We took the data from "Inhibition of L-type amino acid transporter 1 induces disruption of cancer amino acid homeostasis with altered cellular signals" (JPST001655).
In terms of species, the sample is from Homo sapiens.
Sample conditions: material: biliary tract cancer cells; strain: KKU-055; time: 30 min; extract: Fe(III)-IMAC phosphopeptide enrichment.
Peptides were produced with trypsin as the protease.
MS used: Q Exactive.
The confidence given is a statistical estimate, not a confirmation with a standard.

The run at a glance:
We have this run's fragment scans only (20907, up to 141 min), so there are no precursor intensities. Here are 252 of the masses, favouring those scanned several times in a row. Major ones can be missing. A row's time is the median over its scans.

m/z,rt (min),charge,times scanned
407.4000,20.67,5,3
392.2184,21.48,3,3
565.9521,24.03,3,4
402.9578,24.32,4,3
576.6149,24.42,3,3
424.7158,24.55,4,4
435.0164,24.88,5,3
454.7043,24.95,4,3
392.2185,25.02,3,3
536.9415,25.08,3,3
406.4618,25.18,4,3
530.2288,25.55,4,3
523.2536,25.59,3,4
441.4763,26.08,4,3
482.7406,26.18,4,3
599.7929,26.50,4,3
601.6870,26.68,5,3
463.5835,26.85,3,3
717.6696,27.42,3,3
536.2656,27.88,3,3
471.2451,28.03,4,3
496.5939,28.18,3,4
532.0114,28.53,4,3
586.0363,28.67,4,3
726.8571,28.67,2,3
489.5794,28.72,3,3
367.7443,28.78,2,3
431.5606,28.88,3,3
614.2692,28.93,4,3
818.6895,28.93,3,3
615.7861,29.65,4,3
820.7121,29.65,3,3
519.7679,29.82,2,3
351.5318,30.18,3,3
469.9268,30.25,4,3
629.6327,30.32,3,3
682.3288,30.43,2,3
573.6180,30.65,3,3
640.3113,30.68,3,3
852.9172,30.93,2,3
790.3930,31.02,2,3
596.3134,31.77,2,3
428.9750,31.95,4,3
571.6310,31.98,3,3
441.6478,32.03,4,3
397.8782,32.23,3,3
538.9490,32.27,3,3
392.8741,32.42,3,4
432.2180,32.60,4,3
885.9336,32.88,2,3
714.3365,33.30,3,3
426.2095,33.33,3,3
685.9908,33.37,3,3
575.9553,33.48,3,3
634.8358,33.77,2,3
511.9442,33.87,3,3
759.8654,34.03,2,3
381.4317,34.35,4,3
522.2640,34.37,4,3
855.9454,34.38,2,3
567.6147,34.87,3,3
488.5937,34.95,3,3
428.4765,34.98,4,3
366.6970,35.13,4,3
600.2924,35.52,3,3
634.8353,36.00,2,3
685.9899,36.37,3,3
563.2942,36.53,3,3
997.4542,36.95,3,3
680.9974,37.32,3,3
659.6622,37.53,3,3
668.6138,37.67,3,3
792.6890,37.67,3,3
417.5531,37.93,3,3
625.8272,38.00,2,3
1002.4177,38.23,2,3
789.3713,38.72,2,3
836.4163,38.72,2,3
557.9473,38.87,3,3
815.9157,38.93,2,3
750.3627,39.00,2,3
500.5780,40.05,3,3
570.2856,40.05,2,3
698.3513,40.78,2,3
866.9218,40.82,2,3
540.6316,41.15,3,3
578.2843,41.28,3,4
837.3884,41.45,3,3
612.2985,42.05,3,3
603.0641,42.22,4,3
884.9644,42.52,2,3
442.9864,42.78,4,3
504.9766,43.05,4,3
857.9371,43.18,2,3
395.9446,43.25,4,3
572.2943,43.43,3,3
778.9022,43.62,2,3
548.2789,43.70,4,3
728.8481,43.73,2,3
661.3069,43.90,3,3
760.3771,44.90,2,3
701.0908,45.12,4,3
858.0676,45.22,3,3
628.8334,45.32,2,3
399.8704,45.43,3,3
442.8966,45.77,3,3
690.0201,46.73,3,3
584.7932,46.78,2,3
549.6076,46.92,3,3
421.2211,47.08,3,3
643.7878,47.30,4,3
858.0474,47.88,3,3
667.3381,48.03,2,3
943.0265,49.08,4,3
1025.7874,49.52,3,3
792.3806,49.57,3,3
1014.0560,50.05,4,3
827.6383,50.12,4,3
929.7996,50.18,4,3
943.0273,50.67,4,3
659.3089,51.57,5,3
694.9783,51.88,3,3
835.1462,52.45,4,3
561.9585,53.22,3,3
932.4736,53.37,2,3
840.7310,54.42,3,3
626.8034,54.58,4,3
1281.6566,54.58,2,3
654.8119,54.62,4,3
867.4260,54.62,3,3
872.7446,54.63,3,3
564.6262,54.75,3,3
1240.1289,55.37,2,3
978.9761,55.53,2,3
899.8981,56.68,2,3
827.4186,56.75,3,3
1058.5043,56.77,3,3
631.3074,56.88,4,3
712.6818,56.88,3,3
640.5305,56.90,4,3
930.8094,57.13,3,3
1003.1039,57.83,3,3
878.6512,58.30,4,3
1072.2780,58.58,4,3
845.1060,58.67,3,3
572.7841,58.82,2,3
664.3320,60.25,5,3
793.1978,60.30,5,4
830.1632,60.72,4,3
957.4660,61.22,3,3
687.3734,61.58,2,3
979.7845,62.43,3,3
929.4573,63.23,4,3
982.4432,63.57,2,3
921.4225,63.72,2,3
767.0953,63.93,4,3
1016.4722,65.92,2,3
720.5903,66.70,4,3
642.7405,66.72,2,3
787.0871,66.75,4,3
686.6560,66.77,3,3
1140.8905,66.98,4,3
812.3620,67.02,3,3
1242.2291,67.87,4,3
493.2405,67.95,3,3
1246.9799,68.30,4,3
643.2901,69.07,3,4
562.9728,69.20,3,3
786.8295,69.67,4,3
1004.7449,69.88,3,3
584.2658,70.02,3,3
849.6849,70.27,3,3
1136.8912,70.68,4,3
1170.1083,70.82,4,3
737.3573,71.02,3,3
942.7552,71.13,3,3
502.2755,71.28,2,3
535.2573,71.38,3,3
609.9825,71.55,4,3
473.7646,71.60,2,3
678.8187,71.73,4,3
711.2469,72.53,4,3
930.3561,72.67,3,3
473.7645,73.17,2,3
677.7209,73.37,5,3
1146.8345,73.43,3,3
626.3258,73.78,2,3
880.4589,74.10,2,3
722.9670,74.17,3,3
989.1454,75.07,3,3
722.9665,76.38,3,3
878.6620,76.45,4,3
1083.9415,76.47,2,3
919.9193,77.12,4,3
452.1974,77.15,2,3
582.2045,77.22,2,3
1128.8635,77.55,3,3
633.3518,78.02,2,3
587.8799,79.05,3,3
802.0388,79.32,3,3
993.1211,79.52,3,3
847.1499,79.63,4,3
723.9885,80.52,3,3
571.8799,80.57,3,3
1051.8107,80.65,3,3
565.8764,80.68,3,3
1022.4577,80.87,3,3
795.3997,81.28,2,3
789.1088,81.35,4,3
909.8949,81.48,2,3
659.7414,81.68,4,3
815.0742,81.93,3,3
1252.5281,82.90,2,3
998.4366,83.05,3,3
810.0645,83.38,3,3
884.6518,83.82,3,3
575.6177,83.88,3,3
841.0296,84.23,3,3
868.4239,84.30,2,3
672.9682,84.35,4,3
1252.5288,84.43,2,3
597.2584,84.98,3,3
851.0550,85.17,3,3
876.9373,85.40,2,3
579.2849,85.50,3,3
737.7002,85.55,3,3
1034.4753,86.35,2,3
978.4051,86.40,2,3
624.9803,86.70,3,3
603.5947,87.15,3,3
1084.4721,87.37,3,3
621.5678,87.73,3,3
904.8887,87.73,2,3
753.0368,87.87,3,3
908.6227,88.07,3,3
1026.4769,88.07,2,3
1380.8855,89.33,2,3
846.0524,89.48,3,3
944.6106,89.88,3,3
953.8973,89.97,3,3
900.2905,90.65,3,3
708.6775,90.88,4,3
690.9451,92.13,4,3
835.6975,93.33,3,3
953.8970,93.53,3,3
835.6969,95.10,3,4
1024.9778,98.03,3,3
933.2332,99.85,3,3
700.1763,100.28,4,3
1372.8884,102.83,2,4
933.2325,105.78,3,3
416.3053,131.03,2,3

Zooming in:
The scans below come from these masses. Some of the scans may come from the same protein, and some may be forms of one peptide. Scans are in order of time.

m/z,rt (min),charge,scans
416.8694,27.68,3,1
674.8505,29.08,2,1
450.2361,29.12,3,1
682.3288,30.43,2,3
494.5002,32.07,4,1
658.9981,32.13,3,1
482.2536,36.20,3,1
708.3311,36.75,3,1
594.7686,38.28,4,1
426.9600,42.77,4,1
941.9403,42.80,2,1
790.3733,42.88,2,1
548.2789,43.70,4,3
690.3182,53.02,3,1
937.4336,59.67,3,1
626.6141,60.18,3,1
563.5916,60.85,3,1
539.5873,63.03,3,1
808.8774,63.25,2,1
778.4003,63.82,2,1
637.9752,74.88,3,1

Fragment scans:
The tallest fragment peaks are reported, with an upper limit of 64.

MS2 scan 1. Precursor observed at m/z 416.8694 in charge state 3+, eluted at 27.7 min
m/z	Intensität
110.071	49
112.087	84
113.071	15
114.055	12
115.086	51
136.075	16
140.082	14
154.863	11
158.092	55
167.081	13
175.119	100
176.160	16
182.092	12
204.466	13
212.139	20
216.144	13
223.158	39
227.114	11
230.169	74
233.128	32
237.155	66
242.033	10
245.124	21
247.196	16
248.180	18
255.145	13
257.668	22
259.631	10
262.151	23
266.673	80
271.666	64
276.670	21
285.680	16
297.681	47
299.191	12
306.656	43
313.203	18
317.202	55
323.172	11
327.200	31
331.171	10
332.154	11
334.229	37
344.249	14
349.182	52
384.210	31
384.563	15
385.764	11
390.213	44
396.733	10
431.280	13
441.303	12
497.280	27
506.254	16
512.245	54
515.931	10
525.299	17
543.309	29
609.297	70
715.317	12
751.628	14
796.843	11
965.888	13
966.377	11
Peak identities:
* 112.087 = Imm-R-NH3
* 136.075 = Imm-Y
* 158.092 = y1-NH3
* 175.119 = y1
* 230.169 = whole tag
* 237.155 = b2²⁺
* 245.124 = y2-NH3
* 262.151 = y2
* 271.666 = b3-H3PO4²⁺
* 317.202 = b1
* 331.171 = y3-H2O
* 332.154 = y3-NH3
* 349.182 = y3
* 384.210 = parent-H3PO4³⁺
* 512.245 = y4
* 609.297 = y5
Peptide: [TMT6plex]-SRS[Phospho]PYSSR [99%]

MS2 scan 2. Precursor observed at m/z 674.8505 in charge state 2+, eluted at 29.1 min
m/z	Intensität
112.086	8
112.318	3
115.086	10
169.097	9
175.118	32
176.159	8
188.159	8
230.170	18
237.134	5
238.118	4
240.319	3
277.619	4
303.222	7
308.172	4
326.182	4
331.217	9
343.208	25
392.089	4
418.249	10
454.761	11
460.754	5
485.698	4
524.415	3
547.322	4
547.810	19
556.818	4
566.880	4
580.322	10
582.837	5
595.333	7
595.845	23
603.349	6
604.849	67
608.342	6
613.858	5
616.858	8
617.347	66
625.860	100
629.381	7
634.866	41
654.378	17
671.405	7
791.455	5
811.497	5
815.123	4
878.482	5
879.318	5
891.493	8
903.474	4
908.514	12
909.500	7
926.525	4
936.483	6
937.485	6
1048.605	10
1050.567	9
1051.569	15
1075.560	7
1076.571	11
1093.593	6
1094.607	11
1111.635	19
Peak identities:
* 112.086 = Imm-R-NH3
* 175.118 = y1
* 230.170 = whole tag
* 303.222 = a1
* 326.182 = y3-NH3
* 331.217 = b1
* 343.208 = y3
* 418.249 = b2
* 454.761 = b7-H3PO4²⁺
* 460.754 = y9-H3PO4²⁺
* 580.322 = y6-H3PO4
* 625.860 = parent-H3PO4²⁺
* 654.378 = b4-NH3
* 671.405 = b4
* 908.514 = b7-H3PO4
Peptide: [TMT6plex]-TSPRPAS[Phospho]PAR [99%]

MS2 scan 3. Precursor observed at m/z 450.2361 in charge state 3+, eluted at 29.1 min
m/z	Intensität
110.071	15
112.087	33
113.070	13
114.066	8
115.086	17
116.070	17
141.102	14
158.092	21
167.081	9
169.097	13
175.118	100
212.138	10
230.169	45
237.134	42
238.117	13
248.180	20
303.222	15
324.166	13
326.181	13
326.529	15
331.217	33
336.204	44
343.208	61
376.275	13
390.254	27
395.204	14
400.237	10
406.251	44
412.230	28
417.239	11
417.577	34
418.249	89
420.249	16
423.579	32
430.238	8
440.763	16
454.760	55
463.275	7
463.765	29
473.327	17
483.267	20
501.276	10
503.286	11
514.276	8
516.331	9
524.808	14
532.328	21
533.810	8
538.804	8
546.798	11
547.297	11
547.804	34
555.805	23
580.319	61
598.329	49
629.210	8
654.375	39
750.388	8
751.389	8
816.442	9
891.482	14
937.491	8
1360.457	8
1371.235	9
Same neutral mass as scan 2, in a different charge state and at about the same time. Recurring here: that scan's b1, b2, y1 and y3.
Peak identities:
* 112.087 = Imm-R-NH3
* 141.102 = internal PA-CO
* 158.092 = y1-NH3
* 169.097 = internal PA
* 175.118 = y1
* 230.169 = whole tag
* 303.222 = a1
* 326.181 = y3-NH3
* 331.217 = b1
* 336.204 = b4²⁺
* 343.208 = y3
* 390.254 = a2
* 400.237 = b2-H2O
* 412.230 = y4-H3PO4
* 417.239 = y8-H3PO4²⁺
* 417.577 = parent-H3PO4³⁺
* 418.249 = b2
* 420.249 = b6²⁺
* 454.760 = b7-H3PO4²⁺
* 483.267 = y5-H3PO4
* 503.286 = b8-H3PO4²⁺
* 538.804 = b9-H3PO4²⁺
* 580.319 = y6-H3PO4
* 654.375 = b4-NH3
Peptide: [TMT6plex]-TSPRPAS[Phospho]PAR [99%]

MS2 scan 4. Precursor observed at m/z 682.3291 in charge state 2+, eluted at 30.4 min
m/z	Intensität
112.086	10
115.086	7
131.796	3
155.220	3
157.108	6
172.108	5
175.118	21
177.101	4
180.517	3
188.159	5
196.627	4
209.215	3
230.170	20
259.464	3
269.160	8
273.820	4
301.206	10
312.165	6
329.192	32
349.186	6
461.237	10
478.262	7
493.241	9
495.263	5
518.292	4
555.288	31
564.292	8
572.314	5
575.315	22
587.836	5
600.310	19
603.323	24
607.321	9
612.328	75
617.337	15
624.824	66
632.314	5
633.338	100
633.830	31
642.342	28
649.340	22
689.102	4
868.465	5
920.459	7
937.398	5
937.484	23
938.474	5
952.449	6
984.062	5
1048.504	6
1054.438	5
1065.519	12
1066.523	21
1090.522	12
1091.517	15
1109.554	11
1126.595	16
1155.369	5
Peak identities:
* 112.086 = Imm-R-NH3
* 157.108 = y1-H2O
* 175.118 = y1
* 230.170 = whole tag
* 301.206 = b1
* 312.165 = y3-NH3
* 329.192 = y3
* 461.237 = b2
* 600.310 = b3-NH3
* 617.337 = b3
* 633.338 = parent-H3PO4²⁺
* 649.340 = y7-H3PO4
* 868.465 = b6
* 937.484 = b7-H3PO4
Peptide: [TMT6plex]-AC[Carbamidomethyl]RPPGS[Phospho]PGR [99%]

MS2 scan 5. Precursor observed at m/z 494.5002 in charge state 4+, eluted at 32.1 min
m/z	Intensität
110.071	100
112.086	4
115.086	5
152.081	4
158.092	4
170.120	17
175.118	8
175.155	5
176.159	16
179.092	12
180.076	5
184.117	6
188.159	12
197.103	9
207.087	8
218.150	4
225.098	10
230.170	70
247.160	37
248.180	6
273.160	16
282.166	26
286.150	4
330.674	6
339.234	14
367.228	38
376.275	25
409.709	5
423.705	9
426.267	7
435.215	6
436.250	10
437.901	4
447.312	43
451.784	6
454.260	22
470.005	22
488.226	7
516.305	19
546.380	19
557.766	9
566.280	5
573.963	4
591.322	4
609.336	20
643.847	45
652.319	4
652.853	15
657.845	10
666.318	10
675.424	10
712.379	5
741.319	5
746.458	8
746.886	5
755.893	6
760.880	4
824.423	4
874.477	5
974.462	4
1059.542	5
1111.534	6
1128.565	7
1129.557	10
Peak identities:
* 110.071 = Imm-H
* 112.086 = Imm-R-NH3
* 184.117 = b1²⁺
* 197.103 = internal SH-CO
* 207.087 = internal SH-H2O
* 225.098 = internal SH
* 230.170 = whole tag
* 286.150 = internal ER
* 330.674 = b4-H3PO4²⁺
* 339.234 = a1
* 367.228 = b1
* 376.275 = y1
* 423.705 = b6-H3PO4²⁺
* 426.267 = a2
* 436.250 = b2-H2O
* 447.312 = y2
* 451.784 = y6²⁺
* 454.260 = b2
* 470.005 = parent-H3PO4⁴⁺
* 488.226 = b7-H3PO4²⁺
* 516.305 = y7²⁺
* 546.380 = y3
* 566.280 = b8-H3PO4²⁺
* 591.322 = b3
* 609.336 = y9²⁺
* 643.847 = y10-H3PO4²⁺
* 666.318 = b10-H3PO4²⁺
* 675.424 = y4
* 712.379 = y11-H3PO4²⁺
* 746.458 = y5
* 755.893 = y12-H3PO4²⁺
Peptide: [TMT6plex]-HSHS[Phospho]GEERAEVAK[TMT6plex] [99%]

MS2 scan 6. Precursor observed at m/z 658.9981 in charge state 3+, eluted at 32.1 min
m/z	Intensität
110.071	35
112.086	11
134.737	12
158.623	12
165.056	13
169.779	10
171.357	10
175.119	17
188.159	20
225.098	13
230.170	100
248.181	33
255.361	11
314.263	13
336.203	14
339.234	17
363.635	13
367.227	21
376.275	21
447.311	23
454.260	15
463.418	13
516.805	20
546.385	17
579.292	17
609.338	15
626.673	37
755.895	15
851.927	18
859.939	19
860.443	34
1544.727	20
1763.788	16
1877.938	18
The same neutral mass as scan 5, in a different charge state and at about the same time. The peaks in common include scan 5's b1, b2, y1, y2, y3 and y9²⁺.
Peak identities:
* 110.071 = Imm-H
* 112.086 = Imm-R-NH3
* 230.170 = whole tag
* 339.234 = a1
* 367.227 = b1
* 376.275 = y1
* 447.311 = y2
* 454.260 = b2
* 546.385 = y3
* 609.338 = y9²⁺
* 755.895 = y12-H3PO4²⁺
Peptide: [TMT6plex]-HSHS[Phospho]GEERAEVAK[TMT6plex] [95%]

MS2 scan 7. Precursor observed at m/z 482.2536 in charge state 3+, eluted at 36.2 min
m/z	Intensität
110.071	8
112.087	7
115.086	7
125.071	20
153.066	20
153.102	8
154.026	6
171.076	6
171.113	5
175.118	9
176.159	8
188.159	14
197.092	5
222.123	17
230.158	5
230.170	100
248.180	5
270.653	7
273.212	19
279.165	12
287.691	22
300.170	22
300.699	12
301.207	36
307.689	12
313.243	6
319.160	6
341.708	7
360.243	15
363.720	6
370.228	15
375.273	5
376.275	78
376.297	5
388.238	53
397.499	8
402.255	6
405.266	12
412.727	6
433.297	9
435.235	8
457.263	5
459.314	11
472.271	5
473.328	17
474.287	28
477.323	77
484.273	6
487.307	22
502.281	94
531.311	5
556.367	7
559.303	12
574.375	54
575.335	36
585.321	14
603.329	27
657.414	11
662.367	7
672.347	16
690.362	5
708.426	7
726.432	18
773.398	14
Peak identities:
* 230.158 = y2-H2O²⁺
* 230.170 = whole tag
* 273.212 = a1
* 287.691 = y3²⁺
* 301.207 = b1
* 360.243 = a2
* 370.228 = b2-H2O
* 376.275 = y1
* 388.238 = b2
* 459.314 = y2-H2O
* 474.287 = a3
* 477.323 = y2
* 484.273 = b3-H2O
* 502.281 = b3
* 556.367 = y3-H2O
* 574.375 = y3
* 575.335 = a4
* 585.321 = b4-H2O
* 603.329 = b4
* 657.414 = y4-H3PO4
* 662.367 = a5
* 672.347 = b5-H2O
* 690.362 = b5
* 773.398 = b6-H3PO4
Peptide: [TMT6plex]-ASNTST[Phospho]PTK[TMT6plex] [95%]

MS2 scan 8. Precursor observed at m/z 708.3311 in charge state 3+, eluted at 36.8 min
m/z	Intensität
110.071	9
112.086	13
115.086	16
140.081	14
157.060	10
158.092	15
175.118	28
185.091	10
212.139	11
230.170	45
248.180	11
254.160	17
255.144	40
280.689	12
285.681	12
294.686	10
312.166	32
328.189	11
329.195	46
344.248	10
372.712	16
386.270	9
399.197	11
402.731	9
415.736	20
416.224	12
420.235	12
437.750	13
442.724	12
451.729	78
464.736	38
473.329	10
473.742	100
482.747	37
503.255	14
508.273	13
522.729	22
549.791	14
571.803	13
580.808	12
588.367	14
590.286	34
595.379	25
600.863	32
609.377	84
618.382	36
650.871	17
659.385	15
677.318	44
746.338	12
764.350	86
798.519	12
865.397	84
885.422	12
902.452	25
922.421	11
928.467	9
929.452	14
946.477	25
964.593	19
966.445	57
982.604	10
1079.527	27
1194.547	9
Peak identities:
* 112.086 = Imm-R-NH3
* 158.092 = y1-NH3
* 175.118 = y1
* 230.170 = whole tag
* 254.160 = y2-H2O
* 255.144 = y2-NH3
* 285.681 = b3-H2O²⁺
* 294.686 = b3²⁺
* 312.166 = y3-NH3
* 329.195 = y3
* 372.712 = b5-H3PO4²⁺
* 386.270 = b1
* 399.197 = y4-NH3
* 416.224 = y4
* 473.742 = b7-H3PO4²⁺
* 503.255 = y5
* 522.729 = b7²⁺
* 580.808 = b9-H3PO4²⁺
* 588.367 = b3
* 590.286 = y6
* 677.318 = y7
* 746.338 = y8-H2O
* 764.350 = y8
* 865.397 = y9
* 946.477 = b7-H3PO4
* 966.445 = y10
* 1079.527 = y11
* 1194.547 = y12
Peptide: [TMT6plex]-RTTSS[Phospho]SDLTTSSSSSGPR [45%]; alternatively [TMT6plex]-RTTS[Phospho]SSDLTTSSSSSGPR [40%]; alternatively [TMT6plex]-RTT[Phospho]SSSDLTTSSSSSGPR [5%]
The peaks do not settle the modification site.

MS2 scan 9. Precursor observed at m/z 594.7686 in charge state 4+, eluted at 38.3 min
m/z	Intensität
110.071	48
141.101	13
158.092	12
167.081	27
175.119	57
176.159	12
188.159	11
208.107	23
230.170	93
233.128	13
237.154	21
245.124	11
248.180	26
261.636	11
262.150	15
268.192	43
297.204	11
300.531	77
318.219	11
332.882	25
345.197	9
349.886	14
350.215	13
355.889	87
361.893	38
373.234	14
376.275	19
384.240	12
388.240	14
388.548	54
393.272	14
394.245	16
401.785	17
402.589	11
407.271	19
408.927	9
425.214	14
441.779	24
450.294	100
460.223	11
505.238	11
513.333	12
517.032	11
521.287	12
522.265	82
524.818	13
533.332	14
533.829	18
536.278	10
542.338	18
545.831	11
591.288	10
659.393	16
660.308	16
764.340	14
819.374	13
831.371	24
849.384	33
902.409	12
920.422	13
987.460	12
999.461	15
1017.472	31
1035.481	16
Peak identities:
* 158.092 = y1-NH3
* 175.119 = y1
* 230.170 = whole tag
* 237.154 = b2²⁺
* 245.124 = y2-NH3
* 261.636 = y4²⁺
* 262.150 = y2
* 407.271 = b3-NH3²⁺
* 425.214 = y3
* 450.294 = b4-H3PO4²⁺
* 505.238 = y4-NH3
* 522.265 = y4
* 591.288 = y5-H3PO4
* 849.384 = y9-H3PO4
* 920.422 = y10-H3PO4
* 1017.472 = y11-H3PO4
Peptide: [TMT6plex]-SRK[TMT6plex]S[Phospho]PS[Phospho]PAGGGSS[Phospho]PYSR [75%]; alternatively [TMT6plex]-S[Phospho]RK[TMT6plex]SPS[Phospho]PAGGGSS[Phospho]PYSR [5%]; alternatively [TMT6plex]-SRK[TMT6plex]S[Phospho]PS[Phospho]PAGGGS[Phospho]SPYSR [5%]
The peaks do not settle the modification site.

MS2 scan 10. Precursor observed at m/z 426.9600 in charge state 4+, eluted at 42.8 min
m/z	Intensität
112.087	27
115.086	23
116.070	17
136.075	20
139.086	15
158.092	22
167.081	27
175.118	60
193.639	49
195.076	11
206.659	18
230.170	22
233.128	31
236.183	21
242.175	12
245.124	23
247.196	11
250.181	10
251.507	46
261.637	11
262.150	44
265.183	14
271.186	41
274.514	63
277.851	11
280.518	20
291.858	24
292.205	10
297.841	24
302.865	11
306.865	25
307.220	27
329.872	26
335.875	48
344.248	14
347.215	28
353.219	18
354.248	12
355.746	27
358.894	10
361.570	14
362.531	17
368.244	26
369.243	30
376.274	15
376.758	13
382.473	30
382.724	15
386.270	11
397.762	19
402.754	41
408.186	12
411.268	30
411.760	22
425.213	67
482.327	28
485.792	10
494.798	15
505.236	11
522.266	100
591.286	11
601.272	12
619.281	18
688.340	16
Peak identities:
* 112.087 = Imm-R-NH3
* 136.075 = Imm-Y
* 158.092 = y1-NH3
* 175.118 = y1
* 193.639 = b1²⁺
* 230.170 = whole tag
* 245.124 = y2-NH3
* 250.181 = b2²⁺
* 251.507 = b4³⁺
* 261.637 = y4²⁺
* 262.150 = y2
* 368.244 = b4-NH3²⁺
* 376.758 = b4²⁺
* 386.270 = b1
* 408.186 = y3-NH3
* 411.268 = b5-H3PO4²⁺
* 425.213 = y3
* 482.327 = b2-NH3
* 505.236 = y4-NH3
* 522.266 = y4
* 591.286 = y5-H3PO4
* 688.340 = y6-H3PO4
Peptide: [TMT6plex]-RLPRS[Phospho]PS[Phospho]PYSR [99%]

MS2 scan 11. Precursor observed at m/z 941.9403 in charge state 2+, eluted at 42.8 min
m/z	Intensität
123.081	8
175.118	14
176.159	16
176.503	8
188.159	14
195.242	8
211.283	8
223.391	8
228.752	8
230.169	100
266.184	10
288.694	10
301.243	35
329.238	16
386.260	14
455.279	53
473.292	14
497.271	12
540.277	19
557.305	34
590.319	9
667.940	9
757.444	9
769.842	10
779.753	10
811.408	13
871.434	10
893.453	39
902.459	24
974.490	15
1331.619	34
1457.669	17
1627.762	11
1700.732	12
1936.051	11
Peak identities:
* 175.118 = y1
* 230.169 = whole tag
* 301.243 = a1
* 329.238 = b1
* 386.260 = b2
* 455.279 = b3-H2O
* 473.292 = b3
* 540.277 = y5-NH3
* 557.305 = y5
* 811.408 = b7-H3PO4
* 974.490 = y10
Peptide: [TMT6plex]-VGSPS[Phospho]GDAASSTPPSTR [50%]; alternatively [TMT6plex]-VGS[Phospho]PSGDAASSTPPSTR [40%]
The peaks do not settle the modification site.

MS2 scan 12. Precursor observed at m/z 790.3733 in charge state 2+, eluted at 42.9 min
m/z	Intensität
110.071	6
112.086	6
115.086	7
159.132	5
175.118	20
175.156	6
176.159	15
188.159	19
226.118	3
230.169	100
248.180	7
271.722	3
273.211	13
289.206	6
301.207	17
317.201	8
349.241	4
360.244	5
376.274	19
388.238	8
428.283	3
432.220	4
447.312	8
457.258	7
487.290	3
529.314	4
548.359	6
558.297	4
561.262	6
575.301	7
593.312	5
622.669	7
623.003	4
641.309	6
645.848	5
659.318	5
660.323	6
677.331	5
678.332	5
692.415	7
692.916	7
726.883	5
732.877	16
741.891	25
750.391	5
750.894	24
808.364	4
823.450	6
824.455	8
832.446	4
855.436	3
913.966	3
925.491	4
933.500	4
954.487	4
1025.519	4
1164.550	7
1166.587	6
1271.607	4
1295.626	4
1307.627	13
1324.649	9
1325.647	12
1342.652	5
Peak identities:
* 230.169 = whole tag
* 273.211 = a1
* 301.207 = b1
* 360.244 = a2
* 376.274 = y1
* 388.238 = b2
* 447.312 = y2
* 457.258 = b3-H3PO4
* 548.359 = y3
* 659.318 = b5-H3PO4
* 692.415 = y5
* 823.450 = y6
* 1025.519 = y8
Peptide: [TMT6plex]-ASS[Phospho]SDMGSTAK[TMT6plex] [85%]; alternatively [TMT6plex]-ASSS[Phospho]DMGSTAK[TMT6plex] [10%]
The peaks do not settle the modification site.

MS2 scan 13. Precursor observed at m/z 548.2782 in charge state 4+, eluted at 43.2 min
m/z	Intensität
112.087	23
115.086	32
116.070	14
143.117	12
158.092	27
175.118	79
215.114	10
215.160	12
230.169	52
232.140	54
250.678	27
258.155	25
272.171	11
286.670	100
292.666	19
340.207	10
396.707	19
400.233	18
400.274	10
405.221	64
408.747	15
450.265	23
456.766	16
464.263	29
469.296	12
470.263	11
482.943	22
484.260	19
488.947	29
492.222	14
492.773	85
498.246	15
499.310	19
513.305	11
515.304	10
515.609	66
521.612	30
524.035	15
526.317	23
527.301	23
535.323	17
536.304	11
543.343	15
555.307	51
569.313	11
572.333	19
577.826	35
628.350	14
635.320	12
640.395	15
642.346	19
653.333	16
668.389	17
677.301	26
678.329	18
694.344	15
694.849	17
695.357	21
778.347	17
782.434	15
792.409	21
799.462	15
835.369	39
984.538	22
Peak identities:
* 112.087 = Imm-R-NH3
* 158.092 = y1-NH3
* 175.118 = y1
* 230.169 = whole tag
* 258.155 = y4²⁺
* 286.670 = b3²⁺
* 292.666 = y5-H3PO4²⁺
* 400.233 = b5²⁺
* 405.221 = y7-H3PO4²⁺
* 464.263 = b6²⁺
* 484.260 = b7-NH3²⁺
* 492.773 = b7²⁺
* 515.304 = y4
* 555.307 = b3-NH3
* 569.313 = b9-NH3²⁺
* 572.333 = b3
* 577.826 = b9²⁺
* 642.346 = b10²⁺
* 668.389 = b4-NH3
* 782.434 = b5-NH3
* 799.462 = b5
* 984.538 = b7
Peptide: [TMT6plex]-RADLNQGIGEPQS[Phospho]PSRR [98%]

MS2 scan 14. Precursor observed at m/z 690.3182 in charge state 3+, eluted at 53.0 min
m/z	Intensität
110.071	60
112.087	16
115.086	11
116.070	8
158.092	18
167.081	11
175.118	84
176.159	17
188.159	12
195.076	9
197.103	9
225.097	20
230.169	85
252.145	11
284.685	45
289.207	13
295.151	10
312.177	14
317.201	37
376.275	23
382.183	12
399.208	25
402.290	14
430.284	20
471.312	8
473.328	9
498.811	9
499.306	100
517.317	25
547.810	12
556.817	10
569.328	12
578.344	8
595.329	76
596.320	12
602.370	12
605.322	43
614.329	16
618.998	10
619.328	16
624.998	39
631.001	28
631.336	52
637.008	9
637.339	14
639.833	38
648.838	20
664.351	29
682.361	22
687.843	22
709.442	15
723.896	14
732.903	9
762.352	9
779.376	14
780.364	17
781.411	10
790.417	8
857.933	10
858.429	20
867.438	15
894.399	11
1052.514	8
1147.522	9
Peak identities:
* 110.071 = Imm-H
* 112.087 = Imm-R-NH3
* 158.092 = y1-NH3
* 175.118 = y1
* 197.103 = internal SH-CO
* 225.097 = internal SH
* 230.169 = whole tag
* 289.207 = a1
* 295.151 = y2-NH3
* 312.177 = y2
* 317.201 = b1
* 382.183 = y3-NH3
* 399.208 = y3
* 402.290 = a2
* 430.284 = b2
* 499.306 = b3-H3PO4
* 547.810 = b9-H3PO4²⁺
* 595.329 = y5
* 605.322 = b10-H3PO4²⁺
* 664.351 = y6-H3PO4
* 687.843 = y13-H3PO4²⁺
* 709.442 = b5-H3PO4
* 779.376 = y7-H3PO4
* 894.399 = y8-H3PO4
Peptide: [TMT6plex]-SLS[Phospho]PLGGRDDS[Phospho]PVSHR [99%]

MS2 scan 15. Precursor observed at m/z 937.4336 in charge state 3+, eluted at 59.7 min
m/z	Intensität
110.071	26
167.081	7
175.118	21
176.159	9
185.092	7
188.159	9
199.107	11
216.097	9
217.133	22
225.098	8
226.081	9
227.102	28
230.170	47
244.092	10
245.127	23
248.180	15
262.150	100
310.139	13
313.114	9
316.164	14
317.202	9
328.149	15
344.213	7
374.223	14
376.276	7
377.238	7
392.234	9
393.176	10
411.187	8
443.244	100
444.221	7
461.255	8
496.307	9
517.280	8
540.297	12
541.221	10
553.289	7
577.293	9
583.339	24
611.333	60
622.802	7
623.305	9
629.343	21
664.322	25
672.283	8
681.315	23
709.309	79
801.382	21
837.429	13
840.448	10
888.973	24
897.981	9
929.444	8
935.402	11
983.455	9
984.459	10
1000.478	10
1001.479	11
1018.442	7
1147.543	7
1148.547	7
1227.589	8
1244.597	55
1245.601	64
Peak identities:
* 110.071 = Imm-H
* 175.118 = y1
* 199.107 = internal PE-CO
* 216.097 = internal TN
* 217.133 = internal PF-CO
* 225.098 = internal HS
* 226.081 = internal NE-H2O
* 227.102 = internal PE
* 230.170 = whole tag
* 244.092 = internal NE
* 245.127 = internal PF
* 262.150 = y2
* 310.139 = internal PET-H2O
* 316.164 = internal PFA
* 317.202 = b1
* 328.149 = internal PET
* 374.223 = b2
* 443.244 = b3-H3PO4
* 444.221 = internal PFAQ
* 540.297 = b4-H3PO4
* 541.221 = b3
* 577.293 = y5
* 611.333 = b5-H3PO4
* 622.802 = y11²⁺
* 623.305 = y11²⁺ isotope
* 664.322 = y6
* 672.283 = internal PETTNE
* 681.315 = a5
* 709.309 = b5
* 801.382 = y7
* 837.429 = b7-H3PO4
* 929.444 = y8
* 935.402 = b7
* 983.455 = y9-NH3
* 984.459 = y9-NH3 isotope
* 1000.478 = y9
* 1001.479 = y9 isotope
* 1018.442 = b8-H2O
* 1147.543 = y10
* 1148.547 = y10 isotope
* 1244.597 = y11
* 1245.601 = y11 isotope
Peptide: [TMT6plex]-SGS[Phospho]PAPETTNESVPFAQHSSLDSR [99%]

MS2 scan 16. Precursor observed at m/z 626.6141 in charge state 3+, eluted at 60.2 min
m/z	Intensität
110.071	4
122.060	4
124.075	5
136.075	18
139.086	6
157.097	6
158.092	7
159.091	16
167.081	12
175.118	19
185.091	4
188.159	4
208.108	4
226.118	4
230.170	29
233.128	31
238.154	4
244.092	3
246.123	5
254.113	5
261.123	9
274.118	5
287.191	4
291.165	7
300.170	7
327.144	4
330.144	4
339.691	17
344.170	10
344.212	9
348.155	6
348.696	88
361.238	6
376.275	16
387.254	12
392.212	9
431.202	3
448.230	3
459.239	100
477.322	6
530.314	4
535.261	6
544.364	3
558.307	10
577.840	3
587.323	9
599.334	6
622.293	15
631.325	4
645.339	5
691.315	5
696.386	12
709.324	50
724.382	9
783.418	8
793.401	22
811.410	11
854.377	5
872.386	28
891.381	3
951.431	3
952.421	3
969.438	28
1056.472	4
Peak identities:
* 136.075 = Imm-Y
* 157.097 = internal PS-CO
* 158.092 = y1-NH3
* 159.091 = Imm-W
* 167.081 = internal PS-H2O
* 175.118 = y1
* 185.091 = internal PS
* 230.170 = whole tag
* 233.128 = internal PY-CO
* 246.123 = internal SW-CO
* 261.123 = internal PY
* 274.118 = internal SW
* 287.191 = b1
* 330.144 = internal SPY-H2O
* 344.170 = y2-NH3
* 344.212 = b2
* 348.155 = internal SPY
* 431.202 = y3-NH3
* 448.230 = y3
* 459.239 = b3
* 530.314 = a4
* 535.261 = y4
* 558.307 = b4
* 622.293 = y5
* 691.315 = y6-H2O
* 709.324 = y6
* 724.382 = b6-H3PO4
* 811.410 = b7-H3PO4
* 854.377 = y7-H2O
* 872.386 = y7
* 891.381 = b7-H2O
* 951.431 = y8-H2O
* 952.421 = y8-NH3
* 969.438 = y8
* 1056.472 = y9
Peptide: [TMT6plex]-GGDVS[Phospho]PSPYSSSSWR [65%]; alternatively [TMT6plex]-GGDVSPS[Phospho]PYSSSSWR [35%]
The peaks do not settle the modification site.

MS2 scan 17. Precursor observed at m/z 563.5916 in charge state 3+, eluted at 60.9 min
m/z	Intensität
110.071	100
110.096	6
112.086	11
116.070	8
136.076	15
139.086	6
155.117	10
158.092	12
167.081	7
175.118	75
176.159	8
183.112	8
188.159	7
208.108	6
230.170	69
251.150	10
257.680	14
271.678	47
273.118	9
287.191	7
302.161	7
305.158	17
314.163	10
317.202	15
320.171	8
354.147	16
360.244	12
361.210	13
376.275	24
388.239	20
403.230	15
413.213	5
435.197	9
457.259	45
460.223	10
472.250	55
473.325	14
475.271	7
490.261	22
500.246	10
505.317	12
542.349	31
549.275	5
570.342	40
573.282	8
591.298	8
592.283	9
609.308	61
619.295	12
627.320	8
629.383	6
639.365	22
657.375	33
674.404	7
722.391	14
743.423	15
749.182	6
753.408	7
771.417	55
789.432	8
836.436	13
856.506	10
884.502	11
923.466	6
Peak identities:
* 110.071 = Imm-H
* 112.086 = Imm-R-NH3
* 158.092 = y1-NH3
* 175.118 = y1
* 230.170 = whole tag
* 251.150 = internal LH
* 273.118 = y2-NH3
* 305.158 = y5-H3PO4²⁺
* 317.202 = b1
* 354.147 = y5²⁺
* 360.244 = a2
* 388.239 = b2
* 403.230 = y3
* 457.259 = b3-H3PO4
* 472.250 = y4-H3PO4
* 570.342 = b4-H3PO4
* 609.308 = y5-H3PO4
* 657.375 = b5-H3PO4
* 722.391 = y6-H3PO4
* 771.417 = b6-H3PO4
* 836.436 = y7-H3PO4
* 884.502 = b7-H3PO4
* 923.466 = y8-H3PO4
Peptide: [TMT6plex]-SAS[Phospho]LSNLHS[Phospho]LDR [80%]; alternatively [TMT6plex]-SASLS[Phospho]NLHS[Phospho]LDR [15%]
The peaks do not settle the modification site.

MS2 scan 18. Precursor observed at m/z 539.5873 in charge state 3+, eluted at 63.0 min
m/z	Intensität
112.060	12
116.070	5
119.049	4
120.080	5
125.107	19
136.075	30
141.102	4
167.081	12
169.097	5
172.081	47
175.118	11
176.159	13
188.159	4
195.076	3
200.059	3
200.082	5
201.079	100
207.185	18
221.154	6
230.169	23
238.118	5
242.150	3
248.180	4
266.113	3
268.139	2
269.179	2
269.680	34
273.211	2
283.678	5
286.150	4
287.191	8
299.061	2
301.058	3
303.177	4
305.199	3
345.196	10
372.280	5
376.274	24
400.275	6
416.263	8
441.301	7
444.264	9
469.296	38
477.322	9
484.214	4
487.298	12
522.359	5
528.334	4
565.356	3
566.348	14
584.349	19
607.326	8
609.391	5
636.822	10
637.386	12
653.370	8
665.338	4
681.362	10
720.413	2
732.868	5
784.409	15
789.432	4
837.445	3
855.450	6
Peak identities:
* 175.118 = y1
* 230.169 = whole tag
* 286.150 = y2-NH3
* 287.191 = b1
* 303.177 = y2
* 372.280 = a2
* 400.275 = b2
* 416.263 = y3
* 469.296 = b3-H3PO4
* 487.298 = y4
* 566.348 = b4-H3PO4
* 584.349 = y5
* 637.386 = b5-H3PO4
* 653.370 = y6-H3PO4
* 784.409 = y7-H3PO4
* 855.450 = y8-H3PO4
Peptide: [TMT6plex]-GLS[Phospho]PAMS[Phospho]PALQR [99%]

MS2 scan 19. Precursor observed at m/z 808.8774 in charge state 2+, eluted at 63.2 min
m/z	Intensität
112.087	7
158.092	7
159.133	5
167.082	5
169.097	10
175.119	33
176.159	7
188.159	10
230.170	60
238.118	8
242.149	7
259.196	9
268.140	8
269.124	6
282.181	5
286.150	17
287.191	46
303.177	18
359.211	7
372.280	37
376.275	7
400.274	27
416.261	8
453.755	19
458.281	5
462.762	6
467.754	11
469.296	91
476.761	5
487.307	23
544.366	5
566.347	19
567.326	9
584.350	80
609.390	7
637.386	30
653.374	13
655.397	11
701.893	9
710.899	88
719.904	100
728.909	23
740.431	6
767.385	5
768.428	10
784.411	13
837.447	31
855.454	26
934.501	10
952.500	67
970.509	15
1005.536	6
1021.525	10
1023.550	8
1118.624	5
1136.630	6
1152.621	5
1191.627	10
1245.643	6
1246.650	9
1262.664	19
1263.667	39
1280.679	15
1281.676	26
Same neutral mass as scan 18, at another charge and at about the same time. The peaks in common include scan 18's b1, b2, y1, y2, y3 and y5.
Peak identities:
* 112.087 = Imm-R-NH3
* 158.092 = y1-NH3
* 169.097 = internal PA
* 175.119 = y1
* 230.170 = whole tag
* 242.149 = internal LQ
* 259.196 = a1
* 282.181 = internal PAL
* 286.150 = y2-NH3
* 287.191 = b1
* 303.177 = y2
* 372.280 = a2
* 400.274 = b2
* 416.261 = y3
* 469.296 = b3-H3PO4
* 566.347 = b4-H3PO4
* 567.326 = y5-NH3
* 584.350 = y5
* 637.386 = b5-H3PO4
* 653.374 = y6-H3PO4
* 768.428 = b6-H3PO4
* 784.411 = y7-H3PO4
* 855.454 = y8-H3PO4
* 952.500 = y9-H3PO4
Peptide: [TMT6plex]-GLS[Phospho]PAMS[Phospho]PALQR [99%]

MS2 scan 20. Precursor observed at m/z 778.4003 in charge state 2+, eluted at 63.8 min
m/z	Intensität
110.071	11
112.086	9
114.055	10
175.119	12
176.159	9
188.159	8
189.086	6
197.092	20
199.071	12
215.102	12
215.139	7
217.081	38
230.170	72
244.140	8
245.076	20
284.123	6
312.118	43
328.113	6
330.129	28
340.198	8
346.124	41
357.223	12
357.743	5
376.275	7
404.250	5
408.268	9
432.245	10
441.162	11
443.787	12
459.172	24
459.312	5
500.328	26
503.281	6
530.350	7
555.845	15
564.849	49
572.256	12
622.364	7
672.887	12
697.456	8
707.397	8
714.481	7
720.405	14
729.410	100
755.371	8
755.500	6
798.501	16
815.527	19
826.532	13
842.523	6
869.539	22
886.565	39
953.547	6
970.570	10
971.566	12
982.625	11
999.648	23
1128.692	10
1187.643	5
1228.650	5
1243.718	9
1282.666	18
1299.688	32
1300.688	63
Peak identities:
* 112.086 = Imm-R-NH3
* 114.055 = b1
* 175.119 = y1
* 189.086 = internal TD-CO
* 197.092 = b2-H2O
* 199.071 = internal TD-H2O
* 215.102 = b2
* 217.081 = internal TD
* 230.170 = whole tag
* 244.140 = y2-H3PO4
* 245.076 = internal DE
* 312.118 = b3-H2O
* 328.113 = internal TDE-H2O
* 330.129 = b3
* 346.124 = internal TDE
* 357.223 = y3-H3PO4
* 408.268 = y5-H3PO4²⁺
* 441.162 = b4-H2O
* 443.787 = y6-H3PO4²⁺
* 459.172 = b4
* 459.312 = internal TK[TMT6plex]
* 500.328 = y7-H3PO4²⁺
* 530.350 = internal ATK[TMT6plex]
* 564.849 = y8-H3PO4²⁺
* 572.256 = b5
* 622.364 = y9-H3PO4²⁺
* 672.887 = y10-H3PO4²⁺
* 714.481 = y4-H3PO4
* 729.410 = parent-H3PO4²⁺
* 815.527 = y5-H3PO4
* 886.565 = y6-H3PO4
* 999.648 = y7-H3PO4
* 1128.692 = y8-H3PO4
* 1243.718 = y9-H3PO4
Peptide: [Acetyl]-ATDELATK[TMT6plex]LS[Phospho]R [99%]

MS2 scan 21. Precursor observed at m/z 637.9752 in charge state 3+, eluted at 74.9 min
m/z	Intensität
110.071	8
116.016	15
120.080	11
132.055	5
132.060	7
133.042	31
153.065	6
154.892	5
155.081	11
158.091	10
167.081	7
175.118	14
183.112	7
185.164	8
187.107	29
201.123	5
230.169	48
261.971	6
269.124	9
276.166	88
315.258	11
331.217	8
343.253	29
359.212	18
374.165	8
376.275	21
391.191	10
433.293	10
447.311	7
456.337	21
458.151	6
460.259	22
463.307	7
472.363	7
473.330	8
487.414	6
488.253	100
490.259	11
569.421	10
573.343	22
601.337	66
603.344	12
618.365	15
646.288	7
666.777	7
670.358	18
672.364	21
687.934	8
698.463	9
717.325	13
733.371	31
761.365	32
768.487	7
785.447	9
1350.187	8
Peak identities:
* 133.042 = Imm-C(cam)
* 155.081 = internal PG
* 158.091 = y1-NH3
* 175.118 = y1
* 230.169 = whole tag
* 269.124 = internal PGN
* 276.166 = y2
* 331.217 = a1
* 359.212 = b1
* 374.165 = y3-NH3
* 391.191 = y3
* 460.259 = a2
* 488.253 = b2
* 490.259 = y4
* 573.343 = a3
* 601.337 = b3
* 603.344 = y5
* 672.364 = y6-H3PO4
* 733.371 = a4
* 761.365 = b4
* 785.447 = y7-H3PO4
Peptide: [TMT6plex]-EELC[Carbamidomethyl]PGNLS[Phospho]LVDTR [99%]

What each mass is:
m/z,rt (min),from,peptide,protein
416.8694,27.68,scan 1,[TMT6plex]-SRS[Phospho]PYSSR,CDK13
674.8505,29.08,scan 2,[TMT6plex]-TSPRPAS[Phospho]PAR,SETD1A
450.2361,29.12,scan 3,[TMT6plex]-TSPRPAS[Phospho]PAR,SETD1A
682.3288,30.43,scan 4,[TMT6plex]-AC[Carbamidomethyl]RPPGS[Phospho]PGR,PPP1R3D
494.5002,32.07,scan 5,[TMT6plex]-HSHS[Phospho]GEERAEVAK[TMT6plex],CDK13
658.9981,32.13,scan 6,[TMT6plex]-HSHS[Phospho]GEERAEVAK[TMT6plex],CDK13
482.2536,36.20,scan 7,[TMT6plex]-ASNTST[Phospho]PTK[TMT6plex],CDK13
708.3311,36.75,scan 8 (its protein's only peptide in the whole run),[TMT6plex]-RTTSS[Phospho]SDLTTSSSSSGPR (site uncertain),DCAF10 (rests on one peptide)
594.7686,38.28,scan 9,[TMT6plex]-SRK[TMT6plex]S[Phospho]PS[Phospho]PAGGGSS[Phospho]PYSR (site uncertain),CDK13
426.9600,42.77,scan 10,[TMT6plex]-RLPRS[Phospho]PS[Phospho]PYSR,CDK13
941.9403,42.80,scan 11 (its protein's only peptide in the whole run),[TMT6plex]-VGSPS[Phospho]GDAASSTPPSTR (site uncertain),POLM (rests on one peptide)
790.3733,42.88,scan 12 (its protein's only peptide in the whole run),[TMT6plex]-ASS[Phospho]SDMGSTAK[TMT6plex] (site uncertain),TOP3A (rests on one peptide)
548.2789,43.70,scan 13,[TMT6plex]-RADLNQGIGEPQS[Phospho]PSRR,EFHD2
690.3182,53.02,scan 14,[TMT6plex]-SLS[Phospho]PLGGRDDS[Phospho]PVSHR,CDK13
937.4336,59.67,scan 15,[TMT6plex]-SGS[Phospho]PAPETTNESVPFAQHSSLDSR,SETD1A
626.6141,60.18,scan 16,[TMT6plex]-GGDVS[Phospho]PSPYSSSSWR (site uncertain),CDK13
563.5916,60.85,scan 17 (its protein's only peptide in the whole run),[TMT6plex]-SAS[Phospho]LSNLHS[Phospho]LDR (site uncertain),CBY1 (rests on one peptide)
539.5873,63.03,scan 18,[TMT6plex]-GLS[Phospho]PAMS[Phospho]PALQR,ESS2
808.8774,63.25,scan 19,[TMT6plex]-GLS[Phospho]PAMS[Phospho]PALQR,ESS2
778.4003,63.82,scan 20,[Acetyl]-ATDELATK[TMT6plex]LS[Phospho]R,EFHD2
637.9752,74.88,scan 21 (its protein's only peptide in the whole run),[TMT6plex]-EELC[Carbamidomethyl]PGNLS[Phospho]LVDTR,RSBN1L (rests on one peptide)

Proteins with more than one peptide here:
- Scans 1, 5, 6, 7, 9, 10, 14 and 16: 7 peptides of Cyclin-dependent kinase 13 (CDK13, Q14004). These scans cover residues 235-247, 315-330, 337-364, 379-393, 411-418 and 489-497 of its 1512 residues.
- Scans 2, 3 and 15: 2 peptides of Histone-lysine N-methyltransferase SETD1A (SETD1A, O15047). These scans cover residues 458-491 of its 1707 residues.
- Scans 13 and 20: 2 peptides of EF-hand domain-containing protein D2 (EFHD2, Q96C19). These scans cover residues 2-12 and 62-78 of its 240 residues.